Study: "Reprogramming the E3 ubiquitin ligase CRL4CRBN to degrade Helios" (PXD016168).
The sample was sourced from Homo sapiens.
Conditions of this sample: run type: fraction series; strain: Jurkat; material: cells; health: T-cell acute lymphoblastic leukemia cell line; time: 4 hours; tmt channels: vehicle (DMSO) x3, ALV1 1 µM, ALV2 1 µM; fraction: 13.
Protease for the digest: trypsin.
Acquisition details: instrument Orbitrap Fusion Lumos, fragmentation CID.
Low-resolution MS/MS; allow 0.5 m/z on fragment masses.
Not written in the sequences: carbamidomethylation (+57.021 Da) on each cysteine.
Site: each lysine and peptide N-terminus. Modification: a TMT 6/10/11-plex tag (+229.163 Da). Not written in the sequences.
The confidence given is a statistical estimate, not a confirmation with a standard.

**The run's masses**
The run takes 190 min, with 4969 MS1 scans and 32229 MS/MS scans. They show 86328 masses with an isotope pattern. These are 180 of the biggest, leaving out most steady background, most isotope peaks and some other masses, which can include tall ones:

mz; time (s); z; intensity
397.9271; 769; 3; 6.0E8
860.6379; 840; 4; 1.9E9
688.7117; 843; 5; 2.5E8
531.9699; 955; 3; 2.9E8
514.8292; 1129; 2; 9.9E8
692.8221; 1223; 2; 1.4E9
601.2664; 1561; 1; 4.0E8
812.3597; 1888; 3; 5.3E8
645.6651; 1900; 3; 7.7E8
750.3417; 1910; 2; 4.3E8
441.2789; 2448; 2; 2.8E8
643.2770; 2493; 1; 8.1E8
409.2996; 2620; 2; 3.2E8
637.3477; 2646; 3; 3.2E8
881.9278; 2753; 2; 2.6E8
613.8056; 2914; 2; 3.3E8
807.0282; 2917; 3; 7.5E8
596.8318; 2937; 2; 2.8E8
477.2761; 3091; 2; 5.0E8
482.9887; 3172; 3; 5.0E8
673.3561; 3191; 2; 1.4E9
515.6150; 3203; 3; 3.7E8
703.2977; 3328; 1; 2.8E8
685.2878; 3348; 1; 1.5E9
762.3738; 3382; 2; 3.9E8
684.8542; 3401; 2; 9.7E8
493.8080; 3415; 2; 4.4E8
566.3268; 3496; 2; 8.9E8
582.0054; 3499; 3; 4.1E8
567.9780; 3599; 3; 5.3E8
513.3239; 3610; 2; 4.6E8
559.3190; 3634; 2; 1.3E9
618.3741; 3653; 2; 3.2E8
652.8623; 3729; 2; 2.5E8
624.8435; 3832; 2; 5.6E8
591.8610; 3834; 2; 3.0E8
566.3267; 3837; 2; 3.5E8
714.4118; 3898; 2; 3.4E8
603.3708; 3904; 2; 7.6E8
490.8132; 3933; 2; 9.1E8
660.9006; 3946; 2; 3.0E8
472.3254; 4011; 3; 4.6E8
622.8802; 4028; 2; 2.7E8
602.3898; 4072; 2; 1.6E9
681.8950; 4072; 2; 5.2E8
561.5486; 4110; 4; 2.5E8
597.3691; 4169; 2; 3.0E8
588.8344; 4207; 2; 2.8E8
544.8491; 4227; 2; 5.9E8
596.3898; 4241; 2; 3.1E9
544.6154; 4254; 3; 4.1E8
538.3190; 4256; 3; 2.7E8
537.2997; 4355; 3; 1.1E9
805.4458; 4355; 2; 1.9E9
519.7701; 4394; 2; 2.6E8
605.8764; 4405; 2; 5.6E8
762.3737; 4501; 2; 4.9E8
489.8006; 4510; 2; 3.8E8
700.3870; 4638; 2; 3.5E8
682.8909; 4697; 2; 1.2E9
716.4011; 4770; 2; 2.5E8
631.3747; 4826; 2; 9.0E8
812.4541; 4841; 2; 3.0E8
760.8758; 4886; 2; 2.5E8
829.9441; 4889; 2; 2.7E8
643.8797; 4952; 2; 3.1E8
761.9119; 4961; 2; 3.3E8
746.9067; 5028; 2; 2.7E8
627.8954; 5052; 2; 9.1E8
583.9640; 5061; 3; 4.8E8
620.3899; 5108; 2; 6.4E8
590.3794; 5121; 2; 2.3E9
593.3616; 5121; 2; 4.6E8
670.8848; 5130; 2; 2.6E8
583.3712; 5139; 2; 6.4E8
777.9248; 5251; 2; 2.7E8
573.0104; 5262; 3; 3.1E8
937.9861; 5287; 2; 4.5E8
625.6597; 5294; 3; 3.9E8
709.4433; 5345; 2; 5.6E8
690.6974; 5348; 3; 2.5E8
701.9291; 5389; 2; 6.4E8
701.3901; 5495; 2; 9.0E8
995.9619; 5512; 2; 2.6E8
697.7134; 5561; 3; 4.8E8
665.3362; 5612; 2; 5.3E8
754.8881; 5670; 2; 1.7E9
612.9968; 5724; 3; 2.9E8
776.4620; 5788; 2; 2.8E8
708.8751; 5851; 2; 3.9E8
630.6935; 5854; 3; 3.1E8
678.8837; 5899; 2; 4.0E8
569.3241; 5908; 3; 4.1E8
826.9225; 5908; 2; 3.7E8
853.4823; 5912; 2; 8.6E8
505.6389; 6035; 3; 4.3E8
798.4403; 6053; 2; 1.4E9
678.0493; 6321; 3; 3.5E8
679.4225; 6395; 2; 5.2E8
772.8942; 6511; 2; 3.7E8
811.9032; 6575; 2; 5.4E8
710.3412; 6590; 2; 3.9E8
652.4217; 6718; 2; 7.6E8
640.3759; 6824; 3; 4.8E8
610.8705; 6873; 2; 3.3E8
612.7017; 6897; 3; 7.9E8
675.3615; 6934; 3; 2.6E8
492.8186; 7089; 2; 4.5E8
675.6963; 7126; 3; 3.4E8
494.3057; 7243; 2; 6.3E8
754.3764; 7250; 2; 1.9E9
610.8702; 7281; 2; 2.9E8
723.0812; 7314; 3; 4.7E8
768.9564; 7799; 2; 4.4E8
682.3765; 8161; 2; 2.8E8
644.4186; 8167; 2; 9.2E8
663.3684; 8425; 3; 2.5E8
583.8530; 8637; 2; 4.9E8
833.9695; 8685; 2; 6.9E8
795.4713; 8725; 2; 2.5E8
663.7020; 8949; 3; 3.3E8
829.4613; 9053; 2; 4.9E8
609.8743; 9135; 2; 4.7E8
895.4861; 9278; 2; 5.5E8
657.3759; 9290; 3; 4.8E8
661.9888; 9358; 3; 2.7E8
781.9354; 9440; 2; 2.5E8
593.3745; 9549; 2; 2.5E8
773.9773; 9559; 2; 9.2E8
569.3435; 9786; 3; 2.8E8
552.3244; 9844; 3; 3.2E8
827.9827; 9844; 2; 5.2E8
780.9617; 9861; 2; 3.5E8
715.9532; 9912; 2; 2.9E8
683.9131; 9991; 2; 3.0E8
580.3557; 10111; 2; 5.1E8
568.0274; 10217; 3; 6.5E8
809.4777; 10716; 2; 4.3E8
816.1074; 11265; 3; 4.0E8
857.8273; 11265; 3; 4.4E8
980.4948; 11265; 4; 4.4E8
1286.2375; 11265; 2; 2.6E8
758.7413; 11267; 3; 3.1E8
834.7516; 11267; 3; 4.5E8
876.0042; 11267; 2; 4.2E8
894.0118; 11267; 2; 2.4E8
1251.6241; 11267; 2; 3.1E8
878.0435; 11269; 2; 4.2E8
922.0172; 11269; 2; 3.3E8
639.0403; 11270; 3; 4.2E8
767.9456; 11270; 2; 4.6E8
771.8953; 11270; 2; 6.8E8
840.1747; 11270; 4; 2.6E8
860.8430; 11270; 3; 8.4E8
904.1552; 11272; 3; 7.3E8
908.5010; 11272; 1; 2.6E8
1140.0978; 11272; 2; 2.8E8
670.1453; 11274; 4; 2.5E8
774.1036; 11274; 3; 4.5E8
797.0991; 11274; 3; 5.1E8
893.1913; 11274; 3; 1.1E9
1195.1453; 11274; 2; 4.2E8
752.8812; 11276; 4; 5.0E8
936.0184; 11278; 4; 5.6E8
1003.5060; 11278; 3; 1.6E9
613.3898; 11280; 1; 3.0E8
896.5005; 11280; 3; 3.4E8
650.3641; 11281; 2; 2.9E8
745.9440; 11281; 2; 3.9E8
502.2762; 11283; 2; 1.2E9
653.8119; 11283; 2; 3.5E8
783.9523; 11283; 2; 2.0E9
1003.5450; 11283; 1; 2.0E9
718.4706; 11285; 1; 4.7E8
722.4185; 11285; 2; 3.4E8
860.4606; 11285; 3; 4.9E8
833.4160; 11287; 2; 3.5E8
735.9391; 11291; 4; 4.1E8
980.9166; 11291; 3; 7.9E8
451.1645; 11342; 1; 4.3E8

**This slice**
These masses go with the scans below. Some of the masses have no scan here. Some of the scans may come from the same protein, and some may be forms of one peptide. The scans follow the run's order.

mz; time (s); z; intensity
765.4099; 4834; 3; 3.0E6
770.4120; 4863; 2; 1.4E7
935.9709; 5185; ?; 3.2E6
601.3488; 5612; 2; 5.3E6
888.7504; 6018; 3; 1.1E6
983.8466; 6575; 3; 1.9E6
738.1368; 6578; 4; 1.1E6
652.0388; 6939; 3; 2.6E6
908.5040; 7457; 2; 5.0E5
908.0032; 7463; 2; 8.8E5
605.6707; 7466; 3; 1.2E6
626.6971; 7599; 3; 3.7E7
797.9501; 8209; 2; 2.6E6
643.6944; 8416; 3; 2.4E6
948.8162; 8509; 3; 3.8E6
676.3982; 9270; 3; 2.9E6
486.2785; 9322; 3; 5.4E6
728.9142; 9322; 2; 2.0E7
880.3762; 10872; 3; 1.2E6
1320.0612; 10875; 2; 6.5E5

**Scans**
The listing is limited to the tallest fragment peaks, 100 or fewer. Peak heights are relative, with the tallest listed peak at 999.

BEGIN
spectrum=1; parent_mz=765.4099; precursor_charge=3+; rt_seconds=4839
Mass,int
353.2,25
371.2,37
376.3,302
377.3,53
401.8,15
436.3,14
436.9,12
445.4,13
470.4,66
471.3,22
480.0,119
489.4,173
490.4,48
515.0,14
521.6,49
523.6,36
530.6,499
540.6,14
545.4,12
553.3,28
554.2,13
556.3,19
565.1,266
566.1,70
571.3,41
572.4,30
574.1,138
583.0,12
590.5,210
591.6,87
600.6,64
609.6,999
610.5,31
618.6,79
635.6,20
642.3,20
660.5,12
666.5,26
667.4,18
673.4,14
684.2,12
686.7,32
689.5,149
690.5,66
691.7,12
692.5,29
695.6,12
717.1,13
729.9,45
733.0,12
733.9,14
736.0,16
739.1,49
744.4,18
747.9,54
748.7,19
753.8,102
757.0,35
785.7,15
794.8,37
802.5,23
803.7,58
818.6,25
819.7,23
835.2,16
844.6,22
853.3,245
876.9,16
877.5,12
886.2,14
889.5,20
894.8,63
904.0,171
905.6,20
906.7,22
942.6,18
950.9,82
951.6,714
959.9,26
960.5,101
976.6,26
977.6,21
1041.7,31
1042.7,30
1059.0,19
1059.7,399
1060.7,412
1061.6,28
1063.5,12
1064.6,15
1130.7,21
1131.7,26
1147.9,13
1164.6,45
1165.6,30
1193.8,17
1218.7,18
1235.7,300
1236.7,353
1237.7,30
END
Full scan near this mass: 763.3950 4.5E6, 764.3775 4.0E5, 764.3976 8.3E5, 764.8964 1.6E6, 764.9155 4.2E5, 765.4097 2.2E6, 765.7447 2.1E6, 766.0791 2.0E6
Putative peptide: DLSQESSSTAPGSEVTIK
Estimated probability: 0.99
Source protein: Nuclear receptor coactivator 2 (NCOA2, Q15596)
Labelled peaks: [(376.3, "y1"), (489.4, "y2"), (590.5, "y3"), (689.5, "y4"), (818.6, "y5"), (1059.7, "y8"), (530.6, "y8++"), (1130.7, "y9"), (976.6, "b7"), (1164.6, "b9"), (1235.7, "b10"), (853.3, "b15++"), (1041.7, "y8-H2O"), (574.1, "b9-H2O++"), (609.6, "b10-H2O++"), (950.9, "b17-H2O++"), (377.3, "y1 isotope"), (490.4, "y2 isotope"), (591.6, "y3 isotope"), (690.5, "y4 isotope"), (1165.6, "b9 isotope")]

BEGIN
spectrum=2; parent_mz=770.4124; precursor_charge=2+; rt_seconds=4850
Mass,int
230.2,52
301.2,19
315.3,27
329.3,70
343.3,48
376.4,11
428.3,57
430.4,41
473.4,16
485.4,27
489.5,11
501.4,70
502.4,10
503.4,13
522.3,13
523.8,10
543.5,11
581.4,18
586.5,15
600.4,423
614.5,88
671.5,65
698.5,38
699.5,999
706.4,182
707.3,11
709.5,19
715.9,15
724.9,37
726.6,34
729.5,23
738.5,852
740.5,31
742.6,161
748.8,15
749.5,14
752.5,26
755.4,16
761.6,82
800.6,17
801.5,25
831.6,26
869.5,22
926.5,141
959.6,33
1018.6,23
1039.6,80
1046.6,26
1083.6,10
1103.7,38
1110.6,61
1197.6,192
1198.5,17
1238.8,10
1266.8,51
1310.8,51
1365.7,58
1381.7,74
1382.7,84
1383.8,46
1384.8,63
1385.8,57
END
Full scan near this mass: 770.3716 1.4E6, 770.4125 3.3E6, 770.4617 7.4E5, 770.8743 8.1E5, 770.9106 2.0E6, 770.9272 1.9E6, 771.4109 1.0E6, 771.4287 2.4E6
Putative peptide: LSALGCQSGYVR
Estimated probability: 0.99
Source protein: KICSTOR complex protein kaptin (KPTN, Q9Y664)
Labelled peaks: [(869.5, "y7"), (926.5, "y8"), (1039.6, "y9"), (1110.6, "y10"), (1197.6, "y11"), (343.3, "b1"), (430.4, "b2"), (501.4, "b3"), (614.5, "b4"), (671.5, "b5"), (831.6, "b6"), (959.6, "b7"), (1046.6, "b8"), (1103.7, "b9"), (1266.8, "b10"), (1365.7, "b11"), (315.3, "a1"), (473.4, "a3"), (1018.6, "a8"), (761.6, "prec-H2O++"), (502.4, "b3 isotope"), (1198.5, "y11 isotope")]

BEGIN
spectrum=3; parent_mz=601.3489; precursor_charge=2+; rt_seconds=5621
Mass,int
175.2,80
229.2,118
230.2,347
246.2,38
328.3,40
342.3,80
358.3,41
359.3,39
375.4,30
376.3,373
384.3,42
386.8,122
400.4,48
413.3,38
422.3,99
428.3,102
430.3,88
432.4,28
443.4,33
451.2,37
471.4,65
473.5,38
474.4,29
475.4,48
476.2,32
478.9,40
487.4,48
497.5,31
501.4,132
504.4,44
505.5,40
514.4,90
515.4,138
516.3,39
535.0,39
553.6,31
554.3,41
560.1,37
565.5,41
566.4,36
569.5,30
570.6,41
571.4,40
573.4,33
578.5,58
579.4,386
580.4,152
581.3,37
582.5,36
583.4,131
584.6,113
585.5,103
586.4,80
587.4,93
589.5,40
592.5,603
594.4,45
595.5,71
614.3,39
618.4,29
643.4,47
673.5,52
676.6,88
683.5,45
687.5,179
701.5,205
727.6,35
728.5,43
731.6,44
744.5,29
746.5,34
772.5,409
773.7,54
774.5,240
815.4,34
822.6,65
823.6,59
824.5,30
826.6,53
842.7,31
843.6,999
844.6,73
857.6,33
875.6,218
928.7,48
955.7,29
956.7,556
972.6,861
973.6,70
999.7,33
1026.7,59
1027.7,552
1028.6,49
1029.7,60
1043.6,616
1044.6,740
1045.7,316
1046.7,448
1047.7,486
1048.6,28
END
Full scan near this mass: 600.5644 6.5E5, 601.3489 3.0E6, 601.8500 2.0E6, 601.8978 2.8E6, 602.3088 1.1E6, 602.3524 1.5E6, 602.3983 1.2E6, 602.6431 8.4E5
Putative peptide: PTSWAAIAR
Estimated probability: 0.99
Source protein: YTH domain-containing family protein 3 (YTHDF3, Q7Z739)
Labelled peaks: [(175.2, "y1"), (246.2, "y2"), (359.3, "y3"), (430.3, "y4"), (501.4, "y5"), (687.5, "y6"), (774.5, "y7"), (875.6, "y8"), (428.3, "b2"), (515.4, "b3"), (701.5, "b4"), (772.5, "b5"), (843.6, "b6"), (956.7, "b7"), (1027.7, "b8"), (229.2, "y2-NH3"), (342.3, "y3-NH3"), (857.6, "y8-H2O"), (497.5, "b3-H2O"), (683.5, "b4-H2O"), (400.4, "a2"), (487.4, "a3"), (928.7, "a7"), (999.7, "a8"), (592.5, "prec-H2O++"), (516.3, "b3 isotope"), (773.7, "b5 isotope"), (844.6, "b6 isotope"), (1028.6, "b8 isotope")]

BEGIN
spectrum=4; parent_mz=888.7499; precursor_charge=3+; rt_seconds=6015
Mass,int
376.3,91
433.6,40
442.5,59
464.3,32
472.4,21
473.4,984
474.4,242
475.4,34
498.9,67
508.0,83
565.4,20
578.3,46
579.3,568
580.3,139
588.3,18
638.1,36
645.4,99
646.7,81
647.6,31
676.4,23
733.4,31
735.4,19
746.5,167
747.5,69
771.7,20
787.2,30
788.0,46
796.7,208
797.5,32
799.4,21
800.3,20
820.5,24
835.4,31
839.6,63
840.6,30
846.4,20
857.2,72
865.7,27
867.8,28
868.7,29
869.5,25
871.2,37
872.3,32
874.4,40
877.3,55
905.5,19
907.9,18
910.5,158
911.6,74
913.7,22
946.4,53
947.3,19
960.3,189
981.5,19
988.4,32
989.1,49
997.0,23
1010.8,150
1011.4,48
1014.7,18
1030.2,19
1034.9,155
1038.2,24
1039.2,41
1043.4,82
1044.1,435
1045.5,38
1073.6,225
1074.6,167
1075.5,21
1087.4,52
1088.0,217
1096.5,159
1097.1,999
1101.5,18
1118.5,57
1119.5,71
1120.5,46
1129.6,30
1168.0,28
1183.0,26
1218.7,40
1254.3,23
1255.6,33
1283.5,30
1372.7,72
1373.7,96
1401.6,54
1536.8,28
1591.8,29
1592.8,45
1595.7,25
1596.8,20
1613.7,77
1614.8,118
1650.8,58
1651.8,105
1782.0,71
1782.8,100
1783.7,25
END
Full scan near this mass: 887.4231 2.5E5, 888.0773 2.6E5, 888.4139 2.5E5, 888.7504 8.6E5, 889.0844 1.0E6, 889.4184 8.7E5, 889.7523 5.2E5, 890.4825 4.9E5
Putative peptide: AYDPYAYPSDYDMHTGDPK
Estimated probability: 0.99
Source protein: Eukaryotic translation initiation factor 3 subunit L (EIF3L, Q9Y262)
Labelled peaks: [(376.3, "y1"), (473.4, "y2"), (645.4, "y4"), (746.5, "y5"), (1014.7, "y7"), (508.0, "y7++"), (1129.6, "y8"), (646.7, "y9++"), (1591.8, "y12"), (796.7, "y12++"), (1043.4, "y16++"), (464.3, "b2"), (579.3, "b3"), (676.4, "b4"), (839.6, "b5"), (910.5, "b6"), (1073.6, "b7"), (1372.7, "b10"), (1650.8, "b12"), (960.3, "b14++"), (1010.8, "b15++"), (1096.5, "b17++"), (1034.9, "y16-NH3++ or y16-H2O++"), (474.4, "y2 isotope"), (580.3, "b3 isotope"), (747.5, "y5 isotope"), (840.6, "b5 isotope"), (911.6, "b6 isotope"), (1074.6, "b7 isotope")]

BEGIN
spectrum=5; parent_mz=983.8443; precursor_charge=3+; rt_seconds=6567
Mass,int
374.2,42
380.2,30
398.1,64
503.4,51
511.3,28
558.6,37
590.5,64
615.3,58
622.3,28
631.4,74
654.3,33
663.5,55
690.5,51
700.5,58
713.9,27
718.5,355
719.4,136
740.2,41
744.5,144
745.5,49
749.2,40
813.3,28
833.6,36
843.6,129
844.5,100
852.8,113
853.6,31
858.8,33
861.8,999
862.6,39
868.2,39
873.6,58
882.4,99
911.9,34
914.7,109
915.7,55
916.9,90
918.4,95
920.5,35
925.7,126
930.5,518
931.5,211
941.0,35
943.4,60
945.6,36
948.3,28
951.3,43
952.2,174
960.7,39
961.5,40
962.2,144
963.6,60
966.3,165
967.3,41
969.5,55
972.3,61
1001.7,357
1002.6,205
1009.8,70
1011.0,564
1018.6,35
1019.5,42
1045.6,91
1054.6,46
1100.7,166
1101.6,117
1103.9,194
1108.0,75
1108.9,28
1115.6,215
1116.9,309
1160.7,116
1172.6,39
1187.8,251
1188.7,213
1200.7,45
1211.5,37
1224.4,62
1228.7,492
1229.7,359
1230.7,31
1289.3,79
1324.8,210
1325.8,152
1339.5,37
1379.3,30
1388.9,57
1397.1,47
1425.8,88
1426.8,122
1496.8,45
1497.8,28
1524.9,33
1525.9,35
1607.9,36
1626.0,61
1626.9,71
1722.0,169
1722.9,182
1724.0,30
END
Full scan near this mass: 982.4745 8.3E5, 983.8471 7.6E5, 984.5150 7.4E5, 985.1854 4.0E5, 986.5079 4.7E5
Putative peptide: TGTTQPN(+0.98)GQIPQATHSVSAVLQEAQR
Estimated probability: 0.95
Source protein: Amyloid beta A4 precursor protein-binding family B member 1-interacting protein (APBB1IP, Q7Z5R6)
Labelled peaks: [(374.2, "y3"), (503.4, "y4"), (631.4, "y5"), (744.5, "y6"), (843.6, "y7"), (914.7, "y8"), (1001.7, "y9"), (1100.7, "y10"), (1187.8, "y11"), (1324.8, "y12"), (1425.8, "y13"), (1496.8, "y14"), (749.2, "y14++"), (1722.0, "y16"), (861.8, "y16++"), (918.4, "y17++"), (1011.0, "y19++"), (1116.9, "y21++"), (590.5, "b4"), (718.5, "b5"), (930.5, "b7"), (1115.6, "b9"), (1228.7, "b10"), (1524.9, "b13"), (1626.0, "b14"), (882.4, "b15++"), (925.7, "b16++"), (1018.6, "b18++"), (1103.9, "b20++"), (1224.4, "b22++"), (700.5, "b5-H2O"), (966.3, "b17-H2O++"), (690.5, "a5"), (1200.7, "a10"), (719.4, "b5 isotope"), (745.5, "y6 isotope"), (915.7, "y8 isotope"), (931.5, "b7 isotope"), (1002.6, "y9 isotope"), (1101.6, "y10 isotope"), (1188.7, "y11 isotope"), (1229.7, "b10 isotope"), (1497.8, "y14 isotope"), (1525.9, "b13 isotope"), (1626.9, "b14 isotope"), (1722.9, "y16 isotope")]

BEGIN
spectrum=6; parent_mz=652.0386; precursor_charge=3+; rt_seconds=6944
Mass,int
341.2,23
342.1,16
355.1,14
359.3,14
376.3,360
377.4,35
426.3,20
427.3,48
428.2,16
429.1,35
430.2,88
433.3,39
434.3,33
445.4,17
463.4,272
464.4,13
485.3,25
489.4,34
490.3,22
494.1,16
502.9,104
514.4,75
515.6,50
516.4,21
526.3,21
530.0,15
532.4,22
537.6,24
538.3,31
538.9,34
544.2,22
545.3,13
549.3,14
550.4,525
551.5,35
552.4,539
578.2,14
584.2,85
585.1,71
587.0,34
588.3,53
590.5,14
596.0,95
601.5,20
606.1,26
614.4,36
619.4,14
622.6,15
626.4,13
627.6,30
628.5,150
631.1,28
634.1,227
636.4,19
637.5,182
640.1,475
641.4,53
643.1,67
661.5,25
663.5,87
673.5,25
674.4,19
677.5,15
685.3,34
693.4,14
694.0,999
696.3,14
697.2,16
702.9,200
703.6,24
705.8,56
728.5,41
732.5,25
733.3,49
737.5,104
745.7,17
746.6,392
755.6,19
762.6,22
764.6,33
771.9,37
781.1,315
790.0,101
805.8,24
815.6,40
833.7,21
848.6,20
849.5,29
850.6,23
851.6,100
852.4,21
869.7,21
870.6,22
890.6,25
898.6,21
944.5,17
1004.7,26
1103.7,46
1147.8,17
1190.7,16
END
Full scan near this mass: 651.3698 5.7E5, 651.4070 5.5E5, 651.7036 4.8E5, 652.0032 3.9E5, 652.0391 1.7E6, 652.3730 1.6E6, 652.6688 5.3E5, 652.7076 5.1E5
Putative peptide: FNVATQNVSTLSSK
Estimated probability: 0.99
Source protein: Sentrin-specific protease 5 (SENP5, Q96HI0)
Labelled peaks: [(376.3, "y1"), (463.4, "y2"), (550.4, "y3"), (663.5, "y4"), (764.6, "y5"), (851.6, "y6"), (732.5, "y12++"), (661.5, "b4"), (762.6, "b5"), (890.6, "b6"), (1004.7, "b7"), (502.9, "b7++"), (1103.7, "b8"), (552.4, "b8++"), (1190.7, "b9"), (596.0, "b9++"), (702.9, "b11++"), (746.6, "b12++"), (532.4, "y3-H2O"), (637.5, "b10-H2O++"), (694.0, "b11-H2O++"), (737.5, "b12-H2O++"), (464.4, "y2 isotope"), (551.5, "y3 isotope"), (852.4, "y6 isotope")]

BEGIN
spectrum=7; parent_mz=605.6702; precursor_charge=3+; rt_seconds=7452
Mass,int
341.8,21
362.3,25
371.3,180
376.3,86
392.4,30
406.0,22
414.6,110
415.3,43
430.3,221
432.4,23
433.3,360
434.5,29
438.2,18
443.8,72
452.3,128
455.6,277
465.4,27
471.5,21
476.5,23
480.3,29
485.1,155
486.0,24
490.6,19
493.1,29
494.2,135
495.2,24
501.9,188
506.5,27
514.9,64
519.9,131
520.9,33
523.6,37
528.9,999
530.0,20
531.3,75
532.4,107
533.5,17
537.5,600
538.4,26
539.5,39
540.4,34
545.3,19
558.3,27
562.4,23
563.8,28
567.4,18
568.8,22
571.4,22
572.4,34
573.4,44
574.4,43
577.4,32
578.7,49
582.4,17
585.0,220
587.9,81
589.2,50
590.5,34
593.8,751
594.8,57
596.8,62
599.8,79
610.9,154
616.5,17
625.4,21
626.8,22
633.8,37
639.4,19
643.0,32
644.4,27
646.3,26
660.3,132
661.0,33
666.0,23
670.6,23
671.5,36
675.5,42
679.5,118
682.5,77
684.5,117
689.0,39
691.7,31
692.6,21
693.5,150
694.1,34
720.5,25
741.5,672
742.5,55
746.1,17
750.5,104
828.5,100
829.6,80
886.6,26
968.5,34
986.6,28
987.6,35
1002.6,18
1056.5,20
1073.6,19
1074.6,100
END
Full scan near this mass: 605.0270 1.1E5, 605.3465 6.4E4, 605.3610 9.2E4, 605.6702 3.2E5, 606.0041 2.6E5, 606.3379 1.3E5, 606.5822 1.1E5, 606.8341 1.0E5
Putative peptide: AIPNGFGTSPLTPSAR
Estimated probability: 0.99
Source protein: Nuclear distribution protein nudE-like 1 (NDEL1, Q9GZM8)
Labelled peaks: [(430.3, "y4"), (531.3, "y5"), (644.4, "y6"), (741.5, "y7"), (371.3, "y7++"), (828.5, "y8"), (986.6, "y10"), (625.4, "b4"), (682.5, "b5"), (886.6, "b7"), (987.6, "b8"), (1074.6, "b9"), (693.5, "b12++"), (528.9, "b9-H2O++"), (684.5, "b12-H2O++"), (494.2, "b8++ or y10++"), (742.5, "y7 isotope")]

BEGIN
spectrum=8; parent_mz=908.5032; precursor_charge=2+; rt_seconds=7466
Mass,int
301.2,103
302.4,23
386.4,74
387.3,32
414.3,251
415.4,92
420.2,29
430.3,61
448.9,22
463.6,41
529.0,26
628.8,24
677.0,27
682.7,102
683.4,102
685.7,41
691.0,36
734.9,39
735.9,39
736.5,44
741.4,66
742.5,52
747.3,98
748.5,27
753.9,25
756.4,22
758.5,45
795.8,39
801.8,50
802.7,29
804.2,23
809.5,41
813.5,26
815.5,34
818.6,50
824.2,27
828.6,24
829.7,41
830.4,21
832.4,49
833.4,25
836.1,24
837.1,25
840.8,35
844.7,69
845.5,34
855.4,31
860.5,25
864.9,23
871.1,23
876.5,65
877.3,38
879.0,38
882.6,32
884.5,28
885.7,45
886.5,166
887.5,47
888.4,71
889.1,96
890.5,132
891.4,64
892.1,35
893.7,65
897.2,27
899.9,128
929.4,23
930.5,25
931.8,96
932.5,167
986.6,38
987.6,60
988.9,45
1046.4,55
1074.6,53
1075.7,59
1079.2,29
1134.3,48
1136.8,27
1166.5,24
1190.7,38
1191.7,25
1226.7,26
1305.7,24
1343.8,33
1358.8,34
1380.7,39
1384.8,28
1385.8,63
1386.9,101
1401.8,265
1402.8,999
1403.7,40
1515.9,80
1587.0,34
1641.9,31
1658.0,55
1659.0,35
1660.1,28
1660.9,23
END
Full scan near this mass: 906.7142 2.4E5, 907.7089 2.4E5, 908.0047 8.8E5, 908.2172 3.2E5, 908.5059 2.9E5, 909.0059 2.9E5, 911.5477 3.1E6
Compared with scan 7, this peptide measures about 1.00 Da heavier. Recurring here: scan 7's y4, y7, y8 and y10.
Putative peptide: AIPN(+0.98)GFGTSPLTPSAR
Estimated probability: 0.55
Alternative assignments: AIPNGFGTSPLTPSAR picked at isotope +1 (prob. 0.35)
Either deamidation, or the instrument picked a heavier isotope.
Source protein: Nuclear distribution protein nudE-like 1 (NDEL1, Q9GZM8)
Labelled peaks (first sequence): [(430.3, "y4"), (741.4, "y7"), (828.6, "y8"), (986.6, "y10"), (1190.7, "y12"), (1305.7, "y13"), (1402.8, "y14"), (1515.9, "y15"), (758.5, "y15++"), (301.2, "b1"), (414.3, "b2"), (683.4, "b5"), (1075.7, "b9"), (1386.9, "b12"), (1641.9, "b15"), (1384.8, "y14-H2O"), (813.5, "b6-NH3"), (386.4, "a2"), (1358.8, "a12"), (899.9, "prec-H2O++"), (415.4, "b2 isotope"), (1191.7, "y12 isotope"), (1403.7, "y14 isotope")]

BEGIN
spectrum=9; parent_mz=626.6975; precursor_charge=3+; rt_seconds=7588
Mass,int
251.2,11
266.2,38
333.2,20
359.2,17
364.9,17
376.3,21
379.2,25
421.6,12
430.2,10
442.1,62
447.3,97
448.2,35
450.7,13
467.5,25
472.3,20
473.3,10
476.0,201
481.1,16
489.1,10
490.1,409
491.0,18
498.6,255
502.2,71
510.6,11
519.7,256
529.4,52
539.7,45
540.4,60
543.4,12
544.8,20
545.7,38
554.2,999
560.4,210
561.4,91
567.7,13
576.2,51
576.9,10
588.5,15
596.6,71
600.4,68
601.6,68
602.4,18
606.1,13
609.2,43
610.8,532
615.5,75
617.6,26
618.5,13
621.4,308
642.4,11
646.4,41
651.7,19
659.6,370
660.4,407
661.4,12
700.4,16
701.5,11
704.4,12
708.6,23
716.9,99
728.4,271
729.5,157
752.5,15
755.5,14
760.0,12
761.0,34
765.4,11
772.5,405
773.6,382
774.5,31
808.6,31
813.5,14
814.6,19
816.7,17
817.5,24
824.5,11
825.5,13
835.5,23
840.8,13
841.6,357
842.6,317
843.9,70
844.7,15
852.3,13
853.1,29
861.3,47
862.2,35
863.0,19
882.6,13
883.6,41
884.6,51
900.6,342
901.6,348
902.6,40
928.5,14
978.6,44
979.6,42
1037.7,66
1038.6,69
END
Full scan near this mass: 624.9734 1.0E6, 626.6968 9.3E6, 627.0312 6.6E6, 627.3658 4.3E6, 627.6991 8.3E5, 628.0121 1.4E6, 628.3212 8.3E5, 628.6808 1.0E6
Putative peptide: ELGAQLHQLVLNSAR
Estimated probability: 0.99
Source protein: Arf-GAP with coiled-coil, ANK repeat and PH domain-containing protein 1 (ACAP1, Q15027)
Labelled peaks: [(333.2, "y3"), (447.3, "y4"), (560.4, "y5"), (659.6, "y6"), (772.5, "y7"), (900.6, "y8"), (1037.7, "y9"), (519.7, "y9++"), (472.3, "b2"), (529.4, "b3"), (600.4, "b4"), (728.4, "b5"), (841.6, "b6"), (978.6, "b7"), (490.1, "b7++"), (554.2, "b8++"), (610.8, "b9++"), (716.9, "b11++"), (883.6, "y8-NH3"), (448.2, "y4 isotope"), (561.4, "y5 isotope"), (729.5, "b5 isotope")]

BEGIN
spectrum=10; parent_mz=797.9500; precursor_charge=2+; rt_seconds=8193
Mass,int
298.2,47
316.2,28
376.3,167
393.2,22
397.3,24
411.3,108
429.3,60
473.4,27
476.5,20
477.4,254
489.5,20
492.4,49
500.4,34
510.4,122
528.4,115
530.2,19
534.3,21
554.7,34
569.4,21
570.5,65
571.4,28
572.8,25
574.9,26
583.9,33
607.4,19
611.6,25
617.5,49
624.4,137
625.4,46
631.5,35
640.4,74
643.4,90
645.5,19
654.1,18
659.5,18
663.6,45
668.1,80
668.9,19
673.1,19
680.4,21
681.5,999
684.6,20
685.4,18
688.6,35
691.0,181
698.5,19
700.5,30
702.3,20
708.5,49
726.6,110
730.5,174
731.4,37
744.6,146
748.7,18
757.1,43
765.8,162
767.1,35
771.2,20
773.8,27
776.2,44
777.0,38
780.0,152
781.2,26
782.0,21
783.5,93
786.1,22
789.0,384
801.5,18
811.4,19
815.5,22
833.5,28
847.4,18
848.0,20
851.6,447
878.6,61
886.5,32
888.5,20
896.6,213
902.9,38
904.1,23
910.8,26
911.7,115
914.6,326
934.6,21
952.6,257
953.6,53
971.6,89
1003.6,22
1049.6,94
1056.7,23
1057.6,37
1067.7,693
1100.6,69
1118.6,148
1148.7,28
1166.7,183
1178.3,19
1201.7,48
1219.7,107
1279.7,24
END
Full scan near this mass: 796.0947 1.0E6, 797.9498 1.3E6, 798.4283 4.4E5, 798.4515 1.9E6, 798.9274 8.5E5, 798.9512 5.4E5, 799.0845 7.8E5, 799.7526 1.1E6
Putative peptide: no confident match

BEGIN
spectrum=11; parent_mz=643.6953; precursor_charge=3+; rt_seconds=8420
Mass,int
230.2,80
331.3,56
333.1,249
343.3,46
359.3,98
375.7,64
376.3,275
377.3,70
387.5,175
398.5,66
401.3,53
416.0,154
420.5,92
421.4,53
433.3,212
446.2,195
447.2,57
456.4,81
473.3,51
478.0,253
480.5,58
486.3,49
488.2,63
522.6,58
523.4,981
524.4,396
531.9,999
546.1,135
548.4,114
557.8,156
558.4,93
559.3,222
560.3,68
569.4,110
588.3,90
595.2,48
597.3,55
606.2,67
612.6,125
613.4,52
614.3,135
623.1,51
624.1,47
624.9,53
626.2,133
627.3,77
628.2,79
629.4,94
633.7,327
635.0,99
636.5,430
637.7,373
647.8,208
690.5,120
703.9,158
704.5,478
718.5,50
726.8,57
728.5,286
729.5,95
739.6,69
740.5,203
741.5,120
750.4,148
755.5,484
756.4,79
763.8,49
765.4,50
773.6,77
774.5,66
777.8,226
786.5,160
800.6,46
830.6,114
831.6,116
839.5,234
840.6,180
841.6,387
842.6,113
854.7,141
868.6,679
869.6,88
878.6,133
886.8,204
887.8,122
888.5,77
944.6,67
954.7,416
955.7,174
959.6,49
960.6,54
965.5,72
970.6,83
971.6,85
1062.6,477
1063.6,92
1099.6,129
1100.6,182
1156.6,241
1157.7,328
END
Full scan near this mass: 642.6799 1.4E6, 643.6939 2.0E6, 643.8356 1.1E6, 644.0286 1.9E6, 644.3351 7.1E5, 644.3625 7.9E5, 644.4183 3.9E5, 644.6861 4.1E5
Putative peptide: EGPGGLVMEGHLFK
Estimated probability: 0.99
Source protein: Arf-GAP with coiled-coil, ANK repeat and PH domain-containing protein 1 (ACAP1, Q15027)
Labelled peaks: [(376.3, "y1"), (523.4, "y2"), (636.5, "y3"), (773.6, "y4"), (387.5, "y4++"), (830.6, "y5"), (416.0, "y5++"), (959.6, "y6"), (546.1, "y7++"), (359.3, "b1"), (740.5, "b6"), (839.5, "b7"), (420.5, "b7++"), (970.6, "b8"), (1099.6, "b9"), (1156.6, "b10"), (703.9, "b12++"), (755.5, "y4-H2O"), (331.3, "a1"), (377.3, "y1 isotope"), (524.4, "y2 isotope"), (741.5, "b6 isotope"), (756.4, "y4-H2O isotope")]

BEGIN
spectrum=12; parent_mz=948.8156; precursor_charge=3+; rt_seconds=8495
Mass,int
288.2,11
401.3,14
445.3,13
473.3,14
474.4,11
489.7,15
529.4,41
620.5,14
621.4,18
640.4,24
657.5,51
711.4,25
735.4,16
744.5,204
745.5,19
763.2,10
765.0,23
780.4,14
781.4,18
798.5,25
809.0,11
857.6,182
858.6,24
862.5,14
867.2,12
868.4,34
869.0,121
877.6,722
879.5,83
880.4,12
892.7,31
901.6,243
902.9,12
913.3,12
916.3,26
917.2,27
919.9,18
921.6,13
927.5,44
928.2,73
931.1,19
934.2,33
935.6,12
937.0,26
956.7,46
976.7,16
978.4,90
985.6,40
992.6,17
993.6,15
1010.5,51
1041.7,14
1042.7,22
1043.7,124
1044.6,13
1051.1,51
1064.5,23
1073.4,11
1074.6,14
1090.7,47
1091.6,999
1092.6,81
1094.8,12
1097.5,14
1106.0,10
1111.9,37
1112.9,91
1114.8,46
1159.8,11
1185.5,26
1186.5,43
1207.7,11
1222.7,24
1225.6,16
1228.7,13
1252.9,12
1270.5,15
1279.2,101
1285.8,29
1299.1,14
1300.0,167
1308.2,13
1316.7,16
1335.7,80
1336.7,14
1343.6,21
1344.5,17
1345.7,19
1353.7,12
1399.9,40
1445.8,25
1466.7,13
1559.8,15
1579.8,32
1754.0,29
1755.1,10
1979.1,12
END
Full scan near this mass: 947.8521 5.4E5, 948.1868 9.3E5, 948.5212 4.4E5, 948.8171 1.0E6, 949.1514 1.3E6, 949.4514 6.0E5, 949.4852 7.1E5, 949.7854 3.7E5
Putative peptide: NFDENEIPQENGNASVISQQIIR
Estimated probability: 0.99
Source protein: Vasculin (GPBP1, Q86WP2)
Labelled peaks: [(529.4, "y4"), (657.5, "y5"), (744.5, "y6"), (857.6, "y7"), (956.7, "y8"), (1043.7, "y9"), (1114.8, "y10"), (1285.8, "y12"), (1399.9, "y13"), (765.0, "y14++"), (1754.0, "y16"), (877.6, "y16++"), (934.2, "y17++"), (978.4, "b6"), (1091.6, "b7"), (1445.8, "b10"), (1559.8, "b11"), (901.6, "b14++"), (1051.1, "b17++"), (1222.7, "b20++"), (1279.2, "b21++"), (1335.7, "b22++"), (892.7, "b14-H2O++"), (985.6, "b16-H2O++"), (745.5, "y6 isotope"), (858.6, "y7 isotope"), (1044.6, "y9 isotope"), (1092.6, "b7 isotope"), (1755.1, "y16 isotope")]

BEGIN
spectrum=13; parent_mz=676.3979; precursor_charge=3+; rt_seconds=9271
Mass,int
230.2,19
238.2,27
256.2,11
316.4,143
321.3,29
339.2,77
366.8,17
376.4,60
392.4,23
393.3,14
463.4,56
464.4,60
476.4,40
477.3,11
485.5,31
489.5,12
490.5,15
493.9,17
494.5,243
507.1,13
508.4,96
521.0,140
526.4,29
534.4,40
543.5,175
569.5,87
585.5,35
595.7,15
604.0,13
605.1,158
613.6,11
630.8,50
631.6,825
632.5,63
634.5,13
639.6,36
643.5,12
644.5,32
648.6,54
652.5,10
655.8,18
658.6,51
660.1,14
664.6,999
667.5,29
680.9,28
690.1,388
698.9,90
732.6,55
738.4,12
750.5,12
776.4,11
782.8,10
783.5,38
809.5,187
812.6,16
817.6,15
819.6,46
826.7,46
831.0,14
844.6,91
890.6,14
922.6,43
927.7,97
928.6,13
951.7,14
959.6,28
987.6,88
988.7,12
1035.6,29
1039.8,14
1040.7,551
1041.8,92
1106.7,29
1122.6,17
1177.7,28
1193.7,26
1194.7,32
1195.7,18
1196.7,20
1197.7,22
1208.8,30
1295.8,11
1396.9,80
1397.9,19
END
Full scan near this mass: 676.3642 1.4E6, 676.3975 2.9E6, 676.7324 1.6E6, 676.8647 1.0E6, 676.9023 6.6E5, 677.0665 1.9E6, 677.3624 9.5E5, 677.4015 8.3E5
Putative peptide: ELILNDLPASTPASK
Estimated probability: 0.99
Source protein: Transducin-like enhancer protein 2 (TLE2, Q04725)
Labelled peaks: [(376.4, "y1"), (463.4, "y2"), (534.4, "y3"), (631.6, "y4"), (316.4, "y4++"), (732.6, "y5"), (819.6, "y6"), (890.6, "y7"), (987.6, "y8"), (494.5, "y8++"), (585.5, "b3"), (927.7, "b6"), (1040.7, "b7"), (521.0, "b7++"), (569.5, "b8++"), (1208.8, "b9"), (605.1, "b9++"), (1295.8, "b10"), (648.6, "b10++"), (1396.9, "b11"), (698.9, "b11++"), (485.5, "y8-H2O++"), (639.6, "b10-H2O++"), (690.1, "b11-H2O++"), (632.5, "y4 isotope"), (928.6, "b6 isotope"), (988.7, "y8 isotope"), (1041.8, "b7 isotope"), (1397.9, "b11 isotope")]

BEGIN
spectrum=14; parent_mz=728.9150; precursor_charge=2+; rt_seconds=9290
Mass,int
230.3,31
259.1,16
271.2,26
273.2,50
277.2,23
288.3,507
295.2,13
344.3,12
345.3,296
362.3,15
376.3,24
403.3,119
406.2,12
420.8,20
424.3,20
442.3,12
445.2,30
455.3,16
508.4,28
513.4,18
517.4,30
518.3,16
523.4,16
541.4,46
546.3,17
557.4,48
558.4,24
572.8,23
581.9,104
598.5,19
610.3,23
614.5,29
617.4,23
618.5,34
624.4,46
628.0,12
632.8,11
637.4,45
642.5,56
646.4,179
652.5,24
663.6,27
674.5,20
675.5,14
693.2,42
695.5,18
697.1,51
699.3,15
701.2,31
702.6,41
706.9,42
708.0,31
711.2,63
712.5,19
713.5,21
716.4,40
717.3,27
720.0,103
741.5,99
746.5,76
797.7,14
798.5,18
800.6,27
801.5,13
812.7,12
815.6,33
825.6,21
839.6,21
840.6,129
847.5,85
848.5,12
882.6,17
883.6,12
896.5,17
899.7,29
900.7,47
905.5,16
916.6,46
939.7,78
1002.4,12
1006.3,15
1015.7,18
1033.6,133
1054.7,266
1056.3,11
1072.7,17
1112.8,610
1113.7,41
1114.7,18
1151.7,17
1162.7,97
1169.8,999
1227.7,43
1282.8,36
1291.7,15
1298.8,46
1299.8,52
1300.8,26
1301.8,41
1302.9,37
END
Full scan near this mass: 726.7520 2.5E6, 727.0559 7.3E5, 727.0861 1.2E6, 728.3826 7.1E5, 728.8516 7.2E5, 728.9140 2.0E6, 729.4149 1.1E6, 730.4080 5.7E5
Putative peptide: DPVTVVVDDLR
Estimated probability: 0.99
Source protein: Arf-GAP with coiled-coil, ANK repeat and PH domain-containing protein 1 (ACAP1, Q15027)
Labelled peaks: [(288.3, "y2"), (403.3, "y3"), (617.4, "y5"), (716.4, "y6"), (815.6, "y7"), (916.6, "y8"), (508.4, "y9++"), (1112.8, "y10"), (345.3, "b1"), (541.4, "b3"), (642.5, "b4"), (741.5, "b5"), (840.6, "b6"), (939.7, "b7"), (1054.7, "b8"), (1169.8, "b9"), (1282.8, "b10"), (271.2, "y2-NH3"), (899.7, "y8-NH3"), (624.4, "b4-H2O"), (614.5, "a4"), (713.5, "a5"), (720.0, "prec-H2O++"), (1113.7, "y10 isotope")]

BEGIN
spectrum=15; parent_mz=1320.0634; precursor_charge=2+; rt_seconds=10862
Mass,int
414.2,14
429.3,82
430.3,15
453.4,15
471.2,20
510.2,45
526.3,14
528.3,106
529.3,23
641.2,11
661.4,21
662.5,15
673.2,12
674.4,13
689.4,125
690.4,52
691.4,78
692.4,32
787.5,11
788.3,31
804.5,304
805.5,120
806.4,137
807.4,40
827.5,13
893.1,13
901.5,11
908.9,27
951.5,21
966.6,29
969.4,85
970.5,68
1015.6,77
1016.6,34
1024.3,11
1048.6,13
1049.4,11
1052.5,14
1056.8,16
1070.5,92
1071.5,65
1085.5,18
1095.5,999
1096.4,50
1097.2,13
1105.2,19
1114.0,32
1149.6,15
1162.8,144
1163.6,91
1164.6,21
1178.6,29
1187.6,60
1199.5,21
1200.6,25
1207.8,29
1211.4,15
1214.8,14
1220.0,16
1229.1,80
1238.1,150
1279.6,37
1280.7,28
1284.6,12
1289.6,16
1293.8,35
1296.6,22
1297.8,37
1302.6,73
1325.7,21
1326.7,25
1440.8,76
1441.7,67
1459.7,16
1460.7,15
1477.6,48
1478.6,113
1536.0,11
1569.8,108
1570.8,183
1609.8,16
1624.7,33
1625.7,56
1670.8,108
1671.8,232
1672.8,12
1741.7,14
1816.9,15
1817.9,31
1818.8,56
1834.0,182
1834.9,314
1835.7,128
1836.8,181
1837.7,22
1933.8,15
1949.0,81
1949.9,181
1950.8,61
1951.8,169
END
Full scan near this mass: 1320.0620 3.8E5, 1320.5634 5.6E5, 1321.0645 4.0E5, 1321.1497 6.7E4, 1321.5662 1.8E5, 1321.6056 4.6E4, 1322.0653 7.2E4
Putative peptide: AQPYDPNFYDETYDYGGFTM(+15.99)
Estimated probability: 0.99
Source protein: Heterogeneous nuclear ribonucleoprotein K (HNRNPK, P61978)
Labelled peaks: [(414.2, "y3"), (471.2, "y4"), (528.3, "y5"), (691.4, "y6"), (806.4, "y7"), (969.4, "y8"), (1070.5, "y9"), (1199.5, "y10"), (1477.6, "y12"), (1624.7, "y13"), (429.3, "b2"), (689.4, "b4"), (804.5, "b5"), (1015.6, "b7"), (1162.8, "b8"), (1325.7, "b9"), (1440.8, "b10"), (1569.8, "b11"), (1670.8, "b12"), (1834.0, "b13"), (1949.0, "b14"), (510.2, "y5-H2O"), (788.3, "y7-H2O"), (951.5, "y8-H2O"), (1296.6, "y11-H2O"), (1817.9, "y15-H2O"), (1818.8, "y15-NH3"), (661.4, "a4"), (1297.8, "a9"), (430.3, "b2 isotope"), (529.3, "y5 isotope"), (690.4, "b4 isotope"), (692.4, "y6 isotope"), (805.5, "b5 isotope"), (807.4, "y7 isotope"), (1016.6, "b7 isotope"), (1071.5, "y9 isotope"), (1163.6, "b8 isotope"), (1441.7, "b10 isotope")]

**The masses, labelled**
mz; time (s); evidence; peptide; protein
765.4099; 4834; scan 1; DLSQESSSTAPGSEVTIK; NCOA2
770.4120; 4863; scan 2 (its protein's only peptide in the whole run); LSALGCQSGYVR; KPTN (rests on one peptide)
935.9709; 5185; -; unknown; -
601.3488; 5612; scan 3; PTSWAAIAR; YTHDF3
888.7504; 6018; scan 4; AYDPYAYPSDYDMHTGDPK; EIF3L
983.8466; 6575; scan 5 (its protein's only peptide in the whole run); TGTTQPN(+0.98)GQIPQATHSVSAVLQEAQR; APBB1IP (rests on one peptide)
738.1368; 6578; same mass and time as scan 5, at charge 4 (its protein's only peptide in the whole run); TGTTQPN(+0.98)GQIPQATHSVSAVLQEAQR; APBB1IP (rests on one peptide)
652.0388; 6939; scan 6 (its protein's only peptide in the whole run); FNVATQNVSTLSSK; SENP5 (rests on one peptide)
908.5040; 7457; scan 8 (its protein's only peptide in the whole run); AIPN(+0.98)GFGTSPLTPSAR (uncertain); NDEL1 (rests on one peptide)
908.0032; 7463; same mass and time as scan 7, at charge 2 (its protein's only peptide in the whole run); AIPNGFGTSPLTPSAR; NDEL1 (rests on one peptide)
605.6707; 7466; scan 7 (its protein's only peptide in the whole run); AIPNGFGTSPLTPSAR; NDEL1 (rests on one peptide)
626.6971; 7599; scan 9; ELGAQLHQLVLNSAR; ACAP1
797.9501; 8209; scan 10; unknown; -
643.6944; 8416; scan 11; EGPGGLVMEGHLFK; ACAP1
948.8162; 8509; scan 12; NFDENEIPQENGNASVISQQIIR; GPBP1
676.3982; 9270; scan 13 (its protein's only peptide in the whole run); ELILNDLPASTPASK; TLE2 (rests on one peptide)
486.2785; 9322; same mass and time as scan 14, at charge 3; DPVTVVVDDLR; ACAP1
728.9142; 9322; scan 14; DPVTVVVDDLR; ACAP1
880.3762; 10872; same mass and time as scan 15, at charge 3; AQPYDPNFYDETYDYGGFTM(+15.99); HNRNPK
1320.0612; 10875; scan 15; AQPYDPNFYDETYDYGGFTM(+15.99); HNRNPK

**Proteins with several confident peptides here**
- Scans 9, 11 and 14: 3 peptides of Arf-GAP with coiled-coil, ANK repeat and PH domain-containing protein 1 (ACAP1, Q15027). These scans cover residues 219-233, 261-274 and 303-313 of its 740 residues.